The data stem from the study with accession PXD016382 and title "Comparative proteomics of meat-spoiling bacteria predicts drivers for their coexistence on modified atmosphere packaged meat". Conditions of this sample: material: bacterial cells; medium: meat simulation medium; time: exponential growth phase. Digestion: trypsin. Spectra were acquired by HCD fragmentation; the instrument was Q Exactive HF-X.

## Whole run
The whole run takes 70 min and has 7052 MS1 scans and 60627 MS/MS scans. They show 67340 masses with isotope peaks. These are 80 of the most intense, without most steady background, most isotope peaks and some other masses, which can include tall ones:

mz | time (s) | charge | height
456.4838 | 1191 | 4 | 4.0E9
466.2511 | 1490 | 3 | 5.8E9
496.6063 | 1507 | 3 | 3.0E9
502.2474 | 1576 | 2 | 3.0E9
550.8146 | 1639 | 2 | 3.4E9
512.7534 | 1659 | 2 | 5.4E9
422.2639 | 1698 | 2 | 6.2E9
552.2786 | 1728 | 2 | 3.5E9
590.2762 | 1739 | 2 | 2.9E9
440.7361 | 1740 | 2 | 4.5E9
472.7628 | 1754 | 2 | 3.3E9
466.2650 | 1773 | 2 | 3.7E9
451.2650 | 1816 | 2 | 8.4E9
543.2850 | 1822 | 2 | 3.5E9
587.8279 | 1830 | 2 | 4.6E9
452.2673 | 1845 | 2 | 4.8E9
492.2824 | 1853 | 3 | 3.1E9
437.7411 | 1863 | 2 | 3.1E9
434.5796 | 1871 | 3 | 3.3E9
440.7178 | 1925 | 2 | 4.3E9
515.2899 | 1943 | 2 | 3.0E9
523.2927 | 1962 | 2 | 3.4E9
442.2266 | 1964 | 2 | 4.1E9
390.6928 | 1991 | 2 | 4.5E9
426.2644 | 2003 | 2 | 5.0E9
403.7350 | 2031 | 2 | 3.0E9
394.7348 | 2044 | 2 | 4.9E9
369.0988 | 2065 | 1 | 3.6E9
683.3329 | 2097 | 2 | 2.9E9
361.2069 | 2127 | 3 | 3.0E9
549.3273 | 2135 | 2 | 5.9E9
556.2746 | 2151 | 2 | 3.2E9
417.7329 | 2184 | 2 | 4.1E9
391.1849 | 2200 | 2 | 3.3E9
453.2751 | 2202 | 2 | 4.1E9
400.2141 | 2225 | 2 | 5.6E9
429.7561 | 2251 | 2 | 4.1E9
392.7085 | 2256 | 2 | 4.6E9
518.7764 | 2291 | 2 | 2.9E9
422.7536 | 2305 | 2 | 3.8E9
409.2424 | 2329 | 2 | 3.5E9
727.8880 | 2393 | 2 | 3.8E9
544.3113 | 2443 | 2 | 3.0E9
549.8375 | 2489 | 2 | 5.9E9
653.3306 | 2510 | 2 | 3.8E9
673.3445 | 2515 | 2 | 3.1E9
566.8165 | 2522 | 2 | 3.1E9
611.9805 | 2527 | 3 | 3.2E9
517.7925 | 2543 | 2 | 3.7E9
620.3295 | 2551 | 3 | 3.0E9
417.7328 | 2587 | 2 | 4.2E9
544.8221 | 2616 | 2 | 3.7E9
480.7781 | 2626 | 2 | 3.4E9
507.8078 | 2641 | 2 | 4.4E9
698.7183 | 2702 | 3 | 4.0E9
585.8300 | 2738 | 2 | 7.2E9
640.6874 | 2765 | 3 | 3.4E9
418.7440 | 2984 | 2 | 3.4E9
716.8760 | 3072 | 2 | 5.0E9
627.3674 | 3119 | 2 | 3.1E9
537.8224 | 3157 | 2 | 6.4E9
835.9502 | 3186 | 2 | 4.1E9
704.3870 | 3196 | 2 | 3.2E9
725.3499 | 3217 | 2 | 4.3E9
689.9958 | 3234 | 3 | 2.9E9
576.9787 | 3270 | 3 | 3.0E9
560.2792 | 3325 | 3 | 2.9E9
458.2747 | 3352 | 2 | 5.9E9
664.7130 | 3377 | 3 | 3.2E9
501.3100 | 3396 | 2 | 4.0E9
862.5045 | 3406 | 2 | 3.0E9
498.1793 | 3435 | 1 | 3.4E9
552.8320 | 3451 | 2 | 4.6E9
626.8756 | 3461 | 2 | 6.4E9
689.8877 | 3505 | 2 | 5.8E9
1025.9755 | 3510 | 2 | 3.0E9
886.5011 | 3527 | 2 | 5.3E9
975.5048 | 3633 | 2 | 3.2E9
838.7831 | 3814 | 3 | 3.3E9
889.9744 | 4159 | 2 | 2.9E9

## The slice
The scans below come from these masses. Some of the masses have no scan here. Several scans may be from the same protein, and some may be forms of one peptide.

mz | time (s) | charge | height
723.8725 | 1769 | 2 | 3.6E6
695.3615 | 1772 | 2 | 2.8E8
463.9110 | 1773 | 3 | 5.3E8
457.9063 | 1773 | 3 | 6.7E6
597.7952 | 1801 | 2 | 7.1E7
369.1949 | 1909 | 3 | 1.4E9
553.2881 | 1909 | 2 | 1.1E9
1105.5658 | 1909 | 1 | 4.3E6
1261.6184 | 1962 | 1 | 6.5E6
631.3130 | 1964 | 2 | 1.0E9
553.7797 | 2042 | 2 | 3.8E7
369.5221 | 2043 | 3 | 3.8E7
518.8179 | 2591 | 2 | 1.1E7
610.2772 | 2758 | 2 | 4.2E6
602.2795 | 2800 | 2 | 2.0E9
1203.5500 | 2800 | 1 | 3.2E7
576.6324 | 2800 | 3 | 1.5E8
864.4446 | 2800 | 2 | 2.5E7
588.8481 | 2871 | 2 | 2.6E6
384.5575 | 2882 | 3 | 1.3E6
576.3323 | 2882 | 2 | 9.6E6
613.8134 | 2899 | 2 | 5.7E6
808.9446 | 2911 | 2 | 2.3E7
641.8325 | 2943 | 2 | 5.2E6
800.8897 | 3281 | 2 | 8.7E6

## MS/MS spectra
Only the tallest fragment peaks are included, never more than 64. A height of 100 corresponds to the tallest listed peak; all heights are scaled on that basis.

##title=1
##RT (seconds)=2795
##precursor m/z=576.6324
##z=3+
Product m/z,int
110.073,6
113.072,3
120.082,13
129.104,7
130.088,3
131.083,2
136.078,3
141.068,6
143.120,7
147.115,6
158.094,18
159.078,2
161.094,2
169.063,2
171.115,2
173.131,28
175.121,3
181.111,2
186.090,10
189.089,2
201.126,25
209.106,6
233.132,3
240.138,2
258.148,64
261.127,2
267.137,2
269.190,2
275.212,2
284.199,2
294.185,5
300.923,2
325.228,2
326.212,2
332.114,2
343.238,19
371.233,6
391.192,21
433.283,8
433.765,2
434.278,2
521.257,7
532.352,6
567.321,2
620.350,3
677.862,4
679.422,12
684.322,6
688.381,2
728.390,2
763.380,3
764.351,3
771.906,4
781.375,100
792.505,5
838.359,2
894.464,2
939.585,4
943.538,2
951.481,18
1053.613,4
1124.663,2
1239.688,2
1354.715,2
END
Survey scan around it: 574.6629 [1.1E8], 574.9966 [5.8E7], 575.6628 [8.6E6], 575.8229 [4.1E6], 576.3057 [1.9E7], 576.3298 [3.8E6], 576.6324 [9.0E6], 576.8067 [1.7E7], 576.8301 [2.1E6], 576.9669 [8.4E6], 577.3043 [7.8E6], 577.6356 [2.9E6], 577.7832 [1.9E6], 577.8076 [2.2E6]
Annotation:
* 258.148 = internal-VGT
* 158.094 = a2
* 120.082 = immonium F
* 679.422 = y6
* 186.090 = b2
* 433.283 = y4
* 129.104 = y1-H2O
* 532.352 = y5
* 147.115 = y1
* 792.505 = y7
* 939.585 = y8
* 1053.613 = y9
* 771.906 = y14^2
* 677.862 = y12^2
* 130.088 = y1-NH3
* 620.350 = y11^2
* 728.390 = y13^2
* 1124.663 = y10
* 275.212 = y2
* 169.063 = b2-NH3
* 1354.715 = y12
* 1239.688 = y11
* 240.138 = internal-VGT-H2O
* 332.114 = internal-TDD
Proposed peptides: {"NASTDDANFLFVGTKK": "very strong, 99%"}

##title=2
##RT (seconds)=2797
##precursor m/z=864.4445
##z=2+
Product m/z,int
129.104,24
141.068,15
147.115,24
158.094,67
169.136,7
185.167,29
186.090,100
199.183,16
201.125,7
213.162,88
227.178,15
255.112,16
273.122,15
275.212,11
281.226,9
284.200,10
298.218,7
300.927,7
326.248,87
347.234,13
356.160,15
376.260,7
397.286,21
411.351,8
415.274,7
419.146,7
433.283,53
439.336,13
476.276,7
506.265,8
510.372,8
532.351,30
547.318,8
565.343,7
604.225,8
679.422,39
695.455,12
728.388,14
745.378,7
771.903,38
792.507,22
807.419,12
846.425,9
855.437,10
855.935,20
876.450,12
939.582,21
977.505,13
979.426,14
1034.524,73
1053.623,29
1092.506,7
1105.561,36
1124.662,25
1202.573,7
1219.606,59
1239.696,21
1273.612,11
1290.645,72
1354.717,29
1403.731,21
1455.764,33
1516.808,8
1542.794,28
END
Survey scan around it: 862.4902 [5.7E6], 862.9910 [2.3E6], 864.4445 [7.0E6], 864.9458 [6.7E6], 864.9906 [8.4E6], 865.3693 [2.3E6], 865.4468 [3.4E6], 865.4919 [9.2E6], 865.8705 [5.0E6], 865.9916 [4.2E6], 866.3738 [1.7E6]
The same neutral mass as scan 1, in a different charge state and at about the same time. Shared peaks include scan 1's y7, y8, y9, y10, y11, y12, y13^2 and y14^2.
Annotation:
* 186.090 = b2
* 158.094 = a2
* 433.283 = y4
* 679.422 = y6
* 771.903 = y14^2
* 1455.764 = y13
* 532.351 = y5
* 1053.623 = y9
* 1354.717 = y12
* 1542.794 = y14
* 1124.662 = y10
* 129.104 = y1-H2O
* 147.115 = y1
* 792.507 = y7
* 939.582 = y8
* 1239.696 = y11
* 855.935 = parent-NH3^2
* 255.112 = b3-H2O
* 356.160 = b4-H2O
* 273.122 = b3
* 728.388 = y13^2
* 807.419 = y15^2
* 275.212 = y2
* 855.437 = parent-H2O^2
* 604.225 = b6
* 376.260 = y3
* 415.274 = y4-H2O
* 419.146 = internal-STDD
Proposed peptides: {"NASTDDANFLFVGTKK": "very strong, 99%"}

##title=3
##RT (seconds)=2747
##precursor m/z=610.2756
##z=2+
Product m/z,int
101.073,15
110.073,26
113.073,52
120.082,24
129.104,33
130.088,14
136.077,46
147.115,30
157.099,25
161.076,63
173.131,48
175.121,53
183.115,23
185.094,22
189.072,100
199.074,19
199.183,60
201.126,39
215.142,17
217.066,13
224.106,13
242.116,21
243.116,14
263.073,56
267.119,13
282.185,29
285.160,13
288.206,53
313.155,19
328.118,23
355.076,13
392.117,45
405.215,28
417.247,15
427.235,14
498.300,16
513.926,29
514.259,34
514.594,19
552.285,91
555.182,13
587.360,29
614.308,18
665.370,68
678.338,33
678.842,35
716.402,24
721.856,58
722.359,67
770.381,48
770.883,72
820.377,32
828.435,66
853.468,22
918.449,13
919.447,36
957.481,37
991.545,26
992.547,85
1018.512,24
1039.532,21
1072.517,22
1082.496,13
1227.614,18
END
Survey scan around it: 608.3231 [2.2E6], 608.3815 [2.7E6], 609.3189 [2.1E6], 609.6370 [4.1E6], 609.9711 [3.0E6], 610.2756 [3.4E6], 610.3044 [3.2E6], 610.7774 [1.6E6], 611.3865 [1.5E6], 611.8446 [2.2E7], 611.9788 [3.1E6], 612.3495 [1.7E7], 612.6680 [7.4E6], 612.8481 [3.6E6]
Annotation:
* 552.285 = y4
* 665.370 = y5
* 828.435 = y6
* 263.073 = b2
* 175.121 = y1
* 136.077 = immonium Y
* 392.117 = b3
* 957.481 = y7
* 405.215 = y3
* 120.082 = immonium F
* 328.118 = b3-CH4SO
* 1072.517 = y8
* 199.074 = b2-CH4SO
* 555.182 = b4
Proposed peptides: {"M(ox)DEYIFTER": "very strong, 99%"}
Apparently also in the isolation window: GMVPSGASTGEHEAVELR (3+, m/z 609.63): b2 189.072, y2 288.206, y5 587.360, y6 716.402, y7 853.468, y9 1039.532, y11 1227.614

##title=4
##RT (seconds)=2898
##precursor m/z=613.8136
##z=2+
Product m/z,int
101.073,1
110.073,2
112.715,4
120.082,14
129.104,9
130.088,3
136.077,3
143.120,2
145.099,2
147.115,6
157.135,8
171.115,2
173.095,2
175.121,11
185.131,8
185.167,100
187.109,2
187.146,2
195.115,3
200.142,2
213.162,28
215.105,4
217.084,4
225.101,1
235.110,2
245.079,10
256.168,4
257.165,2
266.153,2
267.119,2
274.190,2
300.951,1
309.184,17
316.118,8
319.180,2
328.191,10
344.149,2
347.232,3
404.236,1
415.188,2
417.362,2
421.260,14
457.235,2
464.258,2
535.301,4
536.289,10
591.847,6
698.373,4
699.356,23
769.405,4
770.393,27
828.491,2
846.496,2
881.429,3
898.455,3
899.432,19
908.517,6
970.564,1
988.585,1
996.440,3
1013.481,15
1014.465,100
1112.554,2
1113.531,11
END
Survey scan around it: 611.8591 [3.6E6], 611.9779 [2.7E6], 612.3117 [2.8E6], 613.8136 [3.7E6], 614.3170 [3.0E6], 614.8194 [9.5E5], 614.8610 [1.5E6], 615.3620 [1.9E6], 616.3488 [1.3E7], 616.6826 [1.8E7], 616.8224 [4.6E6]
Annotation:
* 185.167 = a2
* 1014.465 = y8
* 213.162 = b2
* 770.393 = y6
* 699.356 = y5
* 899.432 = y7
* 421.260 = y3
* 120.082 = immonium F
* 1113.531 = y9
* 175.121 = y1
* 536.289 = y4
* 245.079 = internal-DE
* 328.191 = b3
* 316.118 = internal-DEA
* 217.084 = internal-DE-CO
* 215.105 = internal-VD
* 136.077 = immonium Y
* 881.429 = y7-H2O
* 457.235 = b4
* 235.110 = internal-AY
* 274.190 = y2
* 257.165 = y2-NH3
* 344.149 = internal-VDE
* 415.188 = internal-VDEA
* 187.109 = internal-VD-CO
* 404.236 = y3-NH3
Proposed peptides: {"LVDEAYN(deam)FVR": "very strong, 99%"}

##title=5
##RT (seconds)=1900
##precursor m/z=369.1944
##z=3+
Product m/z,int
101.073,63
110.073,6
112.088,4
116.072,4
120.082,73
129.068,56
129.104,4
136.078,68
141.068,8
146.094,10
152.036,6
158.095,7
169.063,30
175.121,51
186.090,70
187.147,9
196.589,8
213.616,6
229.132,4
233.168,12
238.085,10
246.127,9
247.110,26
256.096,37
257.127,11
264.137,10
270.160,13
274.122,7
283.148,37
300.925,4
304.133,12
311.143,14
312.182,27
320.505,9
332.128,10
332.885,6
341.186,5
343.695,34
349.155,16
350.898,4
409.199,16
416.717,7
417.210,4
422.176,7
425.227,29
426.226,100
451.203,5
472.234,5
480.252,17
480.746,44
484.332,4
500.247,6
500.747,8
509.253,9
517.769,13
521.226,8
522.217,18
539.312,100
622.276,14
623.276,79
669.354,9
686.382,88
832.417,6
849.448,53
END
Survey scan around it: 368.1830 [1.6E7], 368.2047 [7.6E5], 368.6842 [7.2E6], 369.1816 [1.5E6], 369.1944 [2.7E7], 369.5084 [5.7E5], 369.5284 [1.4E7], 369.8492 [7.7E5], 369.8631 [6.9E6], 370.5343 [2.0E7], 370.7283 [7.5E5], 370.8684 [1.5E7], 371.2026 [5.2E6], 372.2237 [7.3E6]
Annotation:
* 426.226 = y3
* 539.312 = y4
* 686.382 = y5
* 120.082 = immonium F
* 186.090 = internal-GQ
* 136.078 = immonium Y
* 101.073 = a2
* 129.068 = b2
* 849.448 = y6
* 175.121 = y1
* 480.746 = y7-NH3^2
* 283.148 = internal-YF-CO
* 343.695 = y5^2
* 425.227 = y6^2
* 312.182 = y2
* 349.155 = internal-GQY
* 409.199 = y3-NH3
* 311.143 = internal-YF
* 270.160 = y4^2
* 517.769 = y8^2
* 257.127 = b3
* 509.253 = y8-NH3^2
* 669.354 = y5-NH3
* 416.717 = y6-NH3^2
* 158.095 = y1-NH3
* 110.073 = immonium H
* 213.616 = y3^2
* 832.417 = y6-NH3
* 112.088 = immonium R-NH3
* 229.132 = a3
Proposed peptides: {"AGQYFINHR": "very strong, 99%"}

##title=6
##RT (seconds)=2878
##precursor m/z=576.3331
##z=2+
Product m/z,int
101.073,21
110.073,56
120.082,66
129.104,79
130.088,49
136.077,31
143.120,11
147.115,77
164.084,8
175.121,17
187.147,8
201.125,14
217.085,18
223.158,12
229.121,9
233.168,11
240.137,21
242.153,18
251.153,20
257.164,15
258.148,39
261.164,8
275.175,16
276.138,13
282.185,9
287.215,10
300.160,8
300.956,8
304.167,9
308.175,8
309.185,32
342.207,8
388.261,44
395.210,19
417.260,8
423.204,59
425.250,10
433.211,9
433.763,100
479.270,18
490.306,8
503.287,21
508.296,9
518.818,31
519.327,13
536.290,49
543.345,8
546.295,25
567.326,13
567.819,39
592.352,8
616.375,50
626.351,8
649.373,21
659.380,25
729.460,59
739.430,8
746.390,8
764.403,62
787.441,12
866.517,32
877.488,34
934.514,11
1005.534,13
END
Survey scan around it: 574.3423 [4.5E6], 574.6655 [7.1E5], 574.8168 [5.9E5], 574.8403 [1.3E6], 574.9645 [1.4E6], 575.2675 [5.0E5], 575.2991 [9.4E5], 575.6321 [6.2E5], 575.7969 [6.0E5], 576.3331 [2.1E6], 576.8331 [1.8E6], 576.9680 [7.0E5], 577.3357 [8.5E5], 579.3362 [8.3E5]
Annotation:
* 433.763 = y7^2
* 129.104 = y1-H2O
* 147.115 = y1
* 764.403 = b7
* 423.204 = b4
* 729.460 = y6
* 110.073 = immonium H
* 616.375 = y5
* 536.290 = b5
* 130.088 = y1-NH3
* 388.261 = y3
* 567.819 = parent-NH3^2
* 258.148 = a3
* 877.488 = b8
* 866.517 = y7
* 518.818 = y9^2
* 649.373 = b6
* 101.073 = immonium Q
* 503.287 = y4
* 251.153 = internal-IH
* 395.210 = a4
* 242.153 = internal-LQ
* 479.270 = internal-HIID
* 275.175 = y2
* 257.164 = y2-H2O
* 201.125 = internal-ID-CO
* 567.326 = parent-H2O^2
* 223.158 = internal-IH-CO
* 425.250 = y7-NH3^2
* 508.296 = a5
* 229.121 = internal-ID
* 490.306 = y8^2
* 342.207 = internal-IID
* 308.175 = internal-GIH
* 746.390 = b7-H2O
Proposed peptides: {"N(deam)GIHIIDLQK": "very strong, 99%"}

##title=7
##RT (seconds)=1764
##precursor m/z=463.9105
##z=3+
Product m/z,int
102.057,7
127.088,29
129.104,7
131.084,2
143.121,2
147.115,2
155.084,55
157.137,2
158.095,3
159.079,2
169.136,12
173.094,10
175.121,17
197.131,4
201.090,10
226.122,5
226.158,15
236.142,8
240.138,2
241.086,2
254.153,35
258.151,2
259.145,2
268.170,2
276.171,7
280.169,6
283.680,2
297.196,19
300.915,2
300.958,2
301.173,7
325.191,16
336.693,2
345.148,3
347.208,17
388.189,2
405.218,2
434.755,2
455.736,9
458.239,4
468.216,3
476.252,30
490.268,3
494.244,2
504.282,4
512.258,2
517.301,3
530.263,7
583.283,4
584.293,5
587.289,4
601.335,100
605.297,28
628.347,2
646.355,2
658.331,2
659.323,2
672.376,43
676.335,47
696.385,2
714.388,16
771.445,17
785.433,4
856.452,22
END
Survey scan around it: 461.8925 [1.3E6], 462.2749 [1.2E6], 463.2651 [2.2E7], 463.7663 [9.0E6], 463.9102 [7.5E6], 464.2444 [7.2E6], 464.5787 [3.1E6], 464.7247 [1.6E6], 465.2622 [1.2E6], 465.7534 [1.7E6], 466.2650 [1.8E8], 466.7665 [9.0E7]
Annotation:
* 676.335 = y6
* 476.252 = y4
* 605.297 = y5
* 347.208 = y3
* 175.121 = y1
* 714.388 = b7
* 102.057 = immonium E
* 530.263 = b5
* 276.171 = y2
* 587.289 = y5-H2O
* 458.239 = y4-H2O
* 785.433 = b8
* 158.095 = y1-NH3
* 345.148 = internal-ASDA
* 259.145 = y2-NH3
* 512.258 = b5-H2O
* 240.138 = b2-NH3
Proposed peptides: {"KQASDAIAEEATR": "very strong, 99%"}
Apparently also in the isolation window: GPVAPVTER (2+, m/z 463.27): b2 155.084, b3 254.153, b4 325.191, y4 504.282, y5 601.335, y6 672.376, y7 771.445

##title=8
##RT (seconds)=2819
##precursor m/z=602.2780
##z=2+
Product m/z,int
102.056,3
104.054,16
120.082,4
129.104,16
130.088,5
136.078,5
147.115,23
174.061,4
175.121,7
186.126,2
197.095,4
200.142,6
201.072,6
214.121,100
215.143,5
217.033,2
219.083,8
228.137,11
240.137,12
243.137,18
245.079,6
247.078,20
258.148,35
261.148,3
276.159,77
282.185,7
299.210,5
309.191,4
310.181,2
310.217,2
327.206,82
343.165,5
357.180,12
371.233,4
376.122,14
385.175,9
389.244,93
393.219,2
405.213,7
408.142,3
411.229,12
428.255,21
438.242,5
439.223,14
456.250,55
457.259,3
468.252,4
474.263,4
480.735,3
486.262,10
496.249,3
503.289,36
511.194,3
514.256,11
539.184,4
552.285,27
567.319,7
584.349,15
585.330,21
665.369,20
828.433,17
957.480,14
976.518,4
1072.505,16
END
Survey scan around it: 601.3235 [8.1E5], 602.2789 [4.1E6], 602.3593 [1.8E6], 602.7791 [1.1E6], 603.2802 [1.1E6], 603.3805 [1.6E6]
Compared with scan 3, the neutral mass is about 16.00 Da lighter. Recurring here: that scan's y1, y3, y4, y5, y6, y7 and y8. Moved by the same mass: that scan's b2 to 247.078, b3 to 376.122, b4 to 539.184.
Annotation:
* 552.285 = y4
* 247.078 = b2
* 665.369 = y5
* 828.433 = y6
* 1072.505 = y8
* 104.054 = immonium M
* 376.122 = b3
* 957.480 = y7
* 219.083 = a2
* 405.213 = y3
* 175.121 = y1
* 136.078 = immonium Y
* 120.082 = immonium F
* 539.184 = b4
* 511.194 = a4
* 102.056 = immonium E
Proposed peptides: {"MDEYIFTER": "very strong, 99%"}

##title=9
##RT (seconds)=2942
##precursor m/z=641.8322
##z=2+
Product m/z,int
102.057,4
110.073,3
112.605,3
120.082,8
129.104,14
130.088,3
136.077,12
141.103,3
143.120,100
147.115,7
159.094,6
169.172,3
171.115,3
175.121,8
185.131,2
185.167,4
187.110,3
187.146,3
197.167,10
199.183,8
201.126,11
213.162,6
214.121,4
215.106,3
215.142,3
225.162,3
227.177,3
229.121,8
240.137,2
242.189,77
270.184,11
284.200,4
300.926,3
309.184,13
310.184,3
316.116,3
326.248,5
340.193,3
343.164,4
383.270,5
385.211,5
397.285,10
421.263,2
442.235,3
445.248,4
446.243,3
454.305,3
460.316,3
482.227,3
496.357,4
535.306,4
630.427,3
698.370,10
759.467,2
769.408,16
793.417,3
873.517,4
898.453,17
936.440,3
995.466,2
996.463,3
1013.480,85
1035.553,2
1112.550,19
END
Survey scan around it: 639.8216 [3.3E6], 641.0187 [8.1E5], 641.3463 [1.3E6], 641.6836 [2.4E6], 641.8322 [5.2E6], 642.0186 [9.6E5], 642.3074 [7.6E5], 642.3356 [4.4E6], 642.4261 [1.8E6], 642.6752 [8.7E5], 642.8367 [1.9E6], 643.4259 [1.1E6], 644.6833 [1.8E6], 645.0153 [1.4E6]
Annotation:
* 143.120 = a1
* 1013.480 = y8
* 242.189 = a2
* 1112.550 = y9
* 898.453 = y7
* 769.408 = y6
* 136.077 = immonium Y
* 270.184 = b2
* 698.370 = y5
* 175.121 = y1
* 120.082 = immonium F
* 385.211 = b3
* 102.057 = immonium E
* 535.306 = y4
* 215.106 = internal-VD
* 316.116 = internal-DEA
* 187.110 = internal-VD-CO
* 996.463 = y8-NH3
* 171.115 = b1
* 995.466 = y8-H2O
* 421.263 = y3
Proposed peptides: {"(cam)-LVDEAYNFVR": "moderate, 80%", "other": "very weak, 20%"}

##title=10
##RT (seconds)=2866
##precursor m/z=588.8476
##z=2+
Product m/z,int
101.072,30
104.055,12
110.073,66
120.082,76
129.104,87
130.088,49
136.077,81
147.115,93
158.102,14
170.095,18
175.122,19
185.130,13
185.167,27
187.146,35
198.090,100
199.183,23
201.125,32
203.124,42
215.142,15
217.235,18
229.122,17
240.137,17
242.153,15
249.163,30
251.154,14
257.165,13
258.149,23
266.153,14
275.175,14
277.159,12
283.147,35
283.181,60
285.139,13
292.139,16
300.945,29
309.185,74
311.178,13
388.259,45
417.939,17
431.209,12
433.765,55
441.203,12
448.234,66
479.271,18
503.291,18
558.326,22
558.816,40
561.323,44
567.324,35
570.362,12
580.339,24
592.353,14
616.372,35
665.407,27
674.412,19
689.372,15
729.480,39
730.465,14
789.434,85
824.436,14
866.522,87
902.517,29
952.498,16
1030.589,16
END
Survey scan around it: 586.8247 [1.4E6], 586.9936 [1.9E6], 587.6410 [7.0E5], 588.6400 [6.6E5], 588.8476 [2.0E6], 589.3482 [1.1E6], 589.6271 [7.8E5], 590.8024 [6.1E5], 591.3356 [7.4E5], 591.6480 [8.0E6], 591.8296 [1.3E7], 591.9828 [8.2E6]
Compared with scan 6, this peptide measures about 25.03 Da heavier. The peaks in common include scan 6's y1, y2, y3, y4, y5, y7 and y7^2. Moved by the same mass: scan 6's b4 to 448.234, b5 to 561.323, b6 to 674.412, b7 to 789.434, b8 to 902.517.
Annotation:
* 198.090 = b2
* 147.115 = y1
* 866.522 = y7
* 129.104 = y1-H2O
* 789.434 = b7
* 448.234 = b4
* 110.073 = immonium H
* 283.181 = a3
* 433.765 = y7^2
* 130.088 = y1-NH3
* 388.259 = y3
* 561.323 = b5
* 616.372 = y5
* 201.125 = internal-ID-CO
* 101.072 = immonium Q
* 902.517 = b8
* 580.339 = parent-NH3^2
* 258.149 = y2-NH3
* 674.412 = b6
* 503.291 = y4
* 479.271 = internal-HIID
* 170.095 = a2
* 229.122 = internal-ID
* 1030.589 = b9
* 242.153 = internal-LQ
* 275.175 = y2
* 251.154 = internal-IH
* 257.165 = y2-H2O
* 311.178 = b3
* 431.209 = b4-NH3
Proposed peptides: {"(+26)-NGIHIIDLQK": "moderate, 80%", "other": "very weak, 20%"}

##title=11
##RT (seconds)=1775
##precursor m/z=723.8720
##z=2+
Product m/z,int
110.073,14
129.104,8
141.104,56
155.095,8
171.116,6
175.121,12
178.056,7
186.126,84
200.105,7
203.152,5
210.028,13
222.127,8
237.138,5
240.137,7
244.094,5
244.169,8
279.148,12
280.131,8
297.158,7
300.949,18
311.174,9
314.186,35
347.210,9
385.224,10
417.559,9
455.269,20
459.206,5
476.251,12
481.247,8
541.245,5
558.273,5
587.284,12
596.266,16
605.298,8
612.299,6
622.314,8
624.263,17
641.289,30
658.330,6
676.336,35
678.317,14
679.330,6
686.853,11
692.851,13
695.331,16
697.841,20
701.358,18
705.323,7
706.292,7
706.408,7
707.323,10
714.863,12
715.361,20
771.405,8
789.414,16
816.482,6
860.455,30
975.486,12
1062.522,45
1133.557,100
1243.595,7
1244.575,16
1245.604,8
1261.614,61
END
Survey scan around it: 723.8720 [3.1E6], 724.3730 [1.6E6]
Relative to scan 7, the neutral mass is about 57.02 Da heavier. Recurring here: that scan's y1, y3, y4, y5 and y6. Moved by the same mass: that scan's b5 to 587.284, b7 to 771.405.
Annotation:
* 1133.557 = y11
* 186.126 = b1
* 1261.614 = y12
* 1062.522 = y10
* 314.186 = b2
* 676.336 = y6
* 641.289 = b6-NH3
* 860.455 = y8
* 715.361 = parent-NH3^2
* 789.414 = y7
* 1244.575 = y12-NH3
* 175.121 = y1
* 587.284 = b5
* 714.863 = parent-H2O^2
* 476.251 = y4
* 975.486 = y9
* 385.224 = b3
* 347.210 = y3
* 622.314 = y12-H2O^2
* 605.298 = y5
* 771.405 = b7
* 200.105 = internal-QA
* 297.158 = b2-NH3
* 1243.595 = y12-H2O
* 658.330 = b6
* 558.273 = y11-H2O^2
Proposed peptides: {"(cam)-KQASDAIAEEATR": "moderate, 75%", "K(cam)QASDAIAEEATR": "very weak, 15%"}
These differ only in where the modification sits.

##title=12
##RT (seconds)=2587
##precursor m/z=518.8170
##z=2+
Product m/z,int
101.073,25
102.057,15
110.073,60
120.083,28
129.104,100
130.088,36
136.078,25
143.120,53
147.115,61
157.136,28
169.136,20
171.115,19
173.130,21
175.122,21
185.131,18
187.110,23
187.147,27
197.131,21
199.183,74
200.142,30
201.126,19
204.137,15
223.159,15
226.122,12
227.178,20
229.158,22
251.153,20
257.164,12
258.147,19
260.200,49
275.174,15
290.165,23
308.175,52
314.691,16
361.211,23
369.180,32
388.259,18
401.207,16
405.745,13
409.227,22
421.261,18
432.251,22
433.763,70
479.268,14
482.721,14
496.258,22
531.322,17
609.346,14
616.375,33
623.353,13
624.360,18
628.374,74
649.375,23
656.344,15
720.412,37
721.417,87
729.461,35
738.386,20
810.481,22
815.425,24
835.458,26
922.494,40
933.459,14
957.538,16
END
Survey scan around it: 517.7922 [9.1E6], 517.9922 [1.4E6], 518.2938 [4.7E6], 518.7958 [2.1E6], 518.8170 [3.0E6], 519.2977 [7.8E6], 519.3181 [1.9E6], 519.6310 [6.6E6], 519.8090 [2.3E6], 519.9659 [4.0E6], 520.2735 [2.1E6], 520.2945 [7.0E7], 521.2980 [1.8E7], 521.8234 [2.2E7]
Against scan 6, this peptide measures about 115.03 Da lighter. Recurring here: scan 6's y1, y2, y3, y5, y6 and y7^2. Moved by the same mass: that scan's b4 to 308.175 (b3 here), b5 to 421.261 (b4 here), b7 to 649.375 (b6 here).
Annotation:
* 129.104 = y1-H2O
* 433.763 = y7^2
* 147.115 = y1
* 110.073 = immonium H
* 143.120 = a2
* 308.175 = b3
* 130.088 = y1-NH3
* 729.461 = y6
* 616.375 = y5
* 101.073 = immonium Q
* 649.375 = b6
* 290.165 = b3-H2O
* 171.115 = b2
* 258.147 = y2-NH3
* 388.259 = y3
* 421.261 = b4
* 275.174 = y2
* 479.268 = internal-HIID
* 257.164 = y2-H2O
Proposed peptides: {"GIHIIDLQK": "very strong, 99%"}

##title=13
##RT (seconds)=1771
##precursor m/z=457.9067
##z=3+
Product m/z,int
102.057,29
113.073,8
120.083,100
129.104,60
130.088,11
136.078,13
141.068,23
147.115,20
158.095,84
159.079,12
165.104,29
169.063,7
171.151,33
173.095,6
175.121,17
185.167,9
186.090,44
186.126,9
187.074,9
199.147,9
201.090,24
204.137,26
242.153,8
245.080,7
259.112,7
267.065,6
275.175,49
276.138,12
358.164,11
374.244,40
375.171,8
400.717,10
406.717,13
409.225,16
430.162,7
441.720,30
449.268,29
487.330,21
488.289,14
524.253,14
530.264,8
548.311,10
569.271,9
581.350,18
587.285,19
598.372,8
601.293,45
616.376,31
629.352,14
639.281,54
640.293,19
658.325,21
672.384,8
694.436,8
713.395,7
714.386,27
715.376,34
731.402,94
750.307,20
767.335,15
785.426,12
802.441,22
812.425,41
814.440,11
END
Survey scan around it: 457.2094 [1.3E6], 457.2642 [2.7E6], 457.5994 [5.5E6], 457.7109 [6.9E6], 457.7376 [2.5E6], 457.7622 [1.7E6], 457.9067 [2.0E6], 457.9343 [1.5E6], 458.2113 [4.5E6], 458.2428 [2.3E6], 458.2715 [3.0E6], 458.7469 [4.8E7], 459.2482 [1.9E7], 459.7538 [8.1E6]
Annotation:
* 120.083 = b2-H2O^2
* 158.095 = y1-NH3
* 102.057 = immonium E
* 165.104 = y3^2
* 714.386 = b7
* 658.325 = y6
* 587.285 = y5
* 175.121 = y1
* 785.426 = b8
* 569.271 = y5-H2O
* 530.264 = b5
Proposed peptides: {"KQASDAIAEEAT(-h2o)R": "very weak, 20%", "KQASDAIAEE(-h2o)ATR": "very weak, 10%", "KQASDAIAE(-h2o)EATR": "very weak, 10%", "other": "weak, 60%"}
These differ only in where the modification sits.

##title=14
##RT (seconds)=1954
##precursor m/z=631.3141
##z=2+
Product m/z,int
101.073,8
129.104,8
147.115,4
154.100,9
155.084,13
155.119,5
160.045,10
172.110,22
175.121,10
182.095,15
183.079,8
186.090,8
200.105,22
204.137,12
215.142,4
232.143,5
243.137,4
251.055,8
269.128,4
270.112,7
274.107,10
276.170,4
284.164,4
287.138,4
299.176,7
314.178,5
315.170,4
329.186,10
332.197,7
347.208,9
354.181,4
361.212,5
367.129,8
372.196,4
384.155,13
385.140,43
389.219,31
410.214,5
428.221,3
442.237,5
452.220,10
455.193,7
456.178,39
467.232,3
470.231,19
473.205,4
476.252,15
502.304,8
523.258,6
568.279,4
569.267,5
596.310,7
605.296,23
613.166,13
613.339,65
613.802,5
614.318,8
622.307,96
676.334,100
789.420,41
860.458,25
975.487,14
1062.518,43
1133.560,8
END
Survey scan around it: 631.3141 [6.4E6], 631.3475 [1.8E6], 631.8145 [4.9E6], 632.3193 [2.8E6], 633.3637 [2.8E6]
Relative to scan 7, this peptide measures about 128.10 Da lighter. Shared peaks include scan 7's y1, y2, y3, y4, y5 and y6.
Annotation:
* 676.334 = y6
* 622.307 = parent-H2O^2
* 1062.518 = y10
* 385.140 = b4-NH3
* 789.420 = y7
* 456.178 = b5-NH3
* 860.458 = y8
* 605.296 = y5
* 172.110 = a2
* 200.105 = b2
* 476.252 = y4
* 182.095 = b2-H2O
* 975.487 = y9
* 384.155 = b4-H2O
* 175.121 = y1
* 274.107 = internal-ASD
* 347.208 = y3
* 1133.560 = y11
* 183.079 = b2-NH3
* 101.073 = a1
* 455.193 = b5-H2O
* 270.112 = b3-NH3
* 569.267 = b6-NH3
* 473.205 = b5
* 269.128 = b3-H2O
* 287.138 = b3
* 276.170 = y2
* 568.279 = b6-H2O
Proposed peptides: {"QASDAIAEEATR": "very strong, 99%"}

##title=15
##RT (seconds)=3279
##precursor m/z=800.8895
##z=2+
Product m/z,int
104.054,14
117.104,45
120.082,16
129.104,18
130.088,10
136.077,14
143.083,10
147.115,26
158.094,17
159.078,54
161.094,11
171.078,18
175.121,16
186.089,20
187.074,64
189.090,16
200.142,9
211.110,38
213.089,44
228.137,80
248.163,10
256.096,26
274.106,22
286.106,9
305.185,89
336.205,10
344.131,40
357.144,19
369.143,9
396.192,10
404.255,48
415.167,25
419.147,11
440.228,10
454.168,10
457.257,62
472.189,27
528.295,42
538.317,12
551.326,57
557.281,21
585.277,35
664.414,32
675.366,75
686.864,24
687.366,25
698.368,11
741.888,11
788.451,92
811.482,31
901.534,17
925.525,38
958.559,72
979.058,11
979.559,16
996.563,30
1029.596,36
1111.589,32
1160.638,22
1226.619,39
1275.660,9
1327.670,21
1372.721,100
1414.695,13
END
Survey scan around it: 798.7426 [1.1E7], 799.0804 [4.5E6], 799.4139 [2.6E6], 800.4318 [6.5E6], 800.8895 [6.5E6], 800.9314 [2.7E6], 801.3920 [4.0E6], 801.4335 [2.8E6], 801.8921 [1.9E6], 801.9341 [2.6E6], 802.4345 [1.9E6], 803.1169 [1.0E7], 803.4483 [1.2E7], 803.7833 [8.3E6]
Annotation:
* 305.185 = y3
* 187.074 = b2
* 551.326 = y5
* 159.078 = a2
* 404.255 = y4
* 1226.619 = y11
* 925.525 = y8
* 664.414 = y6
* 1111.589 = y10
* 811.482 = y7
* 996.563 = y9
* 256.096 = b3-H2O
* 147.115 = y1
* 274.106 = b3
* 1327.670 = y12
* 357.144 = b4-H2O
* 129.104 = y1-H2O
* 120.082 = immonium F
* 1414.695 = y13
* 419.147 = internal-STDD
* 248.163 = y2
* 130.088 = y1-NH3
Proposed peptides: {"N(deam)ASTDDANFLFVGTK": "strong, 95%"}

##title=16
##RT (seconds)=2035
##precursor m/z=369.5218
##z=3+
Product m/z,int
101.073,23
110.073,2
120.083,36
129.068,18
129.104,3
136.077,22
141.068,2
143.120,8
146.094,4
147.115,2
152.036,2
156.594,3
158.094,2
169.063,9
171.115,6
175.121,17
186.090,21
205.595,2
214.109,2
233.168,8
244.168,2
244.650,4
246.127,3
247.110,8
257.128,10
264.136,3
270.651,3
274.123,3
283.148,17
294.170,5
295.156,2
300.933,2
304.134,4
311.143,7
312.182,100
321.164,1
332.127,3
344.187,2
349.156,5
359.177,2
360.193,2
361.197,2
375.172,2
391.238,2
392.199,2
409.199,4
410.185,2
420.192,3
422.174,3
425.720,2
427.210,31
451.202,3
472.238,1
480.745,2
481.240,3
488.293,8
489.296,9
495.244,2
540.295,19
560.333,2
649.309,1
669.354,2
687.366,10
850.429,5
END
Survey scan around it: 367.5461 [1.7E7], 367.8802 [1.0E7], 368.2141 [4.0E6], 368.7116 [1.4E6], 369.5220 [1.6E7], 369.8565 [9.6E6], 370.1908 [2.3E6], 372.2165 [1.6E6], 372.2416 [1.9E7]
Compared with scan 5, the neutral mass is about 0.98 Da heavier. Recurring here: that scan's b2, b3, y1 and y2. Shifted by that mass, divided by the ion's charge: scan 5's y3 to 427.210, y3^2 to 214.109, y4 to 540.295, y4^2 to 270.651, y5 to 687.366.
Annotation:
* 312.182 = y2
* 120.083 = immonium F
* 427.210 = y3
* 101.073 = a2
* 136.077 = immonium Y
* 186.090 = internal-GQ
* 540.295 = y4
* 129.068 = b2
* 175.121 = y1
* 283.148 = internal-YF-CO
* 687.366 = y5
* 257.128 = b3
* 311.143 = internal-YF
* 850.429 = y6
* 294.170 = y2-H2O
* 349.156 = internal-GQY
* 409.199 = y3-H2O
* 420.192 = b4
* 270.651 = y4^2
* 156.594 = y2^2
* 481.240 = y7-NH3^2
* 110.073 = immonium H
* 344.187 = y5^2
* 392.199 = a4
* 214.109 = y3^2
* 410.185 = y3-NH3
* 425.720 = y6^2
* 158.094 = y1-NH3
* 295.156 = y2-NH3
* 205.595 = y3-NH3^2
Proposed peptides: {"AGQYFIN(deam)HR": "very strong, 99%"}

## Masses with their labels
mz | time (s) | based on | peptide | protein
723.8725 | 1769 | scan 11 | (cam)-KQASDAIAEEATR (site uncertain) | rpsB
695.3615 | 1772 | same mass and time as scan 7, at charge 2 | KQASDAIAEEATR | rpsB
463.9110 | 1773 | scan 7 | KQASDAIAEEATR | rpsB
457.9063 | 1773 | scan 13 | KQASDAIAEEAT(-h2o)R (only a guess) | rpsB, if the peptide is right
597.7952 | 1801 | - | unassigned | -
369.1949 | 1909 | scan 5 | AGQYFINHR | rpsB
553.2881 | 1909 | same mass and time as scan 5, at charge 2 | AGQYFINHR | rpsB
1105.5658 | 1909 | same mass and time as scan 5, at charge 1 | AGQYFINHR | rpsB
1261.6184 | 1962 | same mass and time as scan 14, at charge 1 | QASDAIAEEATR | rpsB
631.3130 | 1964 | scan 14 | QASDAIAEEATR | rpsB
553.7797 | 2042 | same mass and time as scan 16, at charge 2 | AGQYFIN(deam)HR | rpsB
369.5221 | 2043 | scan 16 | AGQYFIN(deam)HR | rpsB
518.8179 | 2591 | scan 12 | GIHIIDLQK | rpsB
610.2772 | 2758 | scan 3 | M(ox)DEYIFTER | rpsB
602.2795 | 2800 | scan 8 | MDEYIFTER | rpsB
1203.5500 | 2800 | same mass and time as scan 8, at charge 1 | MDEYIFTER | rpsB
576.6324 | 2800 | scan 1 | NASTDDANFLFVGTKK | rpsB
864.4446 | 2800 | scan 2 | NASTDDANFLFVGTKK | rpsB
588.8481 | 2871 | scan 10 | (+26)-NGIHIIDLQK (uncertain) | rpsB, if the peptide is right
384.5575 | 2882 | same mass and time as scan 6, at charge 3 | N(deam)GIHIIDLQK | rpsB
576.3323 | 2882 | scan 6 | N(deam)GIHIIDLQK | rpsB
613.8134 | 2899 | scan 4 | LVDEAYN(deam)FVR | rpsB
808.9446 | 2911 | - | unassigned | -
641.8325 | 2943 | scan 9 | (cam)-LVDEAYNFVR (uncertain) | rpsB, if the peptide is right
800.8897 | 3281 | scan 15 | N(deam)ASTDDANFLFVGTK | rpsB

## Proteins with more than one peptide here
- Scans 1, 2, 3, 4, 5, 6, 7, 8, 11, 12, 14, 15 and 16: 9 peptides of Small ribosomal subunit protein uS2 (rpsB, A0ABS7V4V1). These scans cover residues 27-45 and 49-95 of its 259 residues. Scans 9, 10 and 13 may belong here too.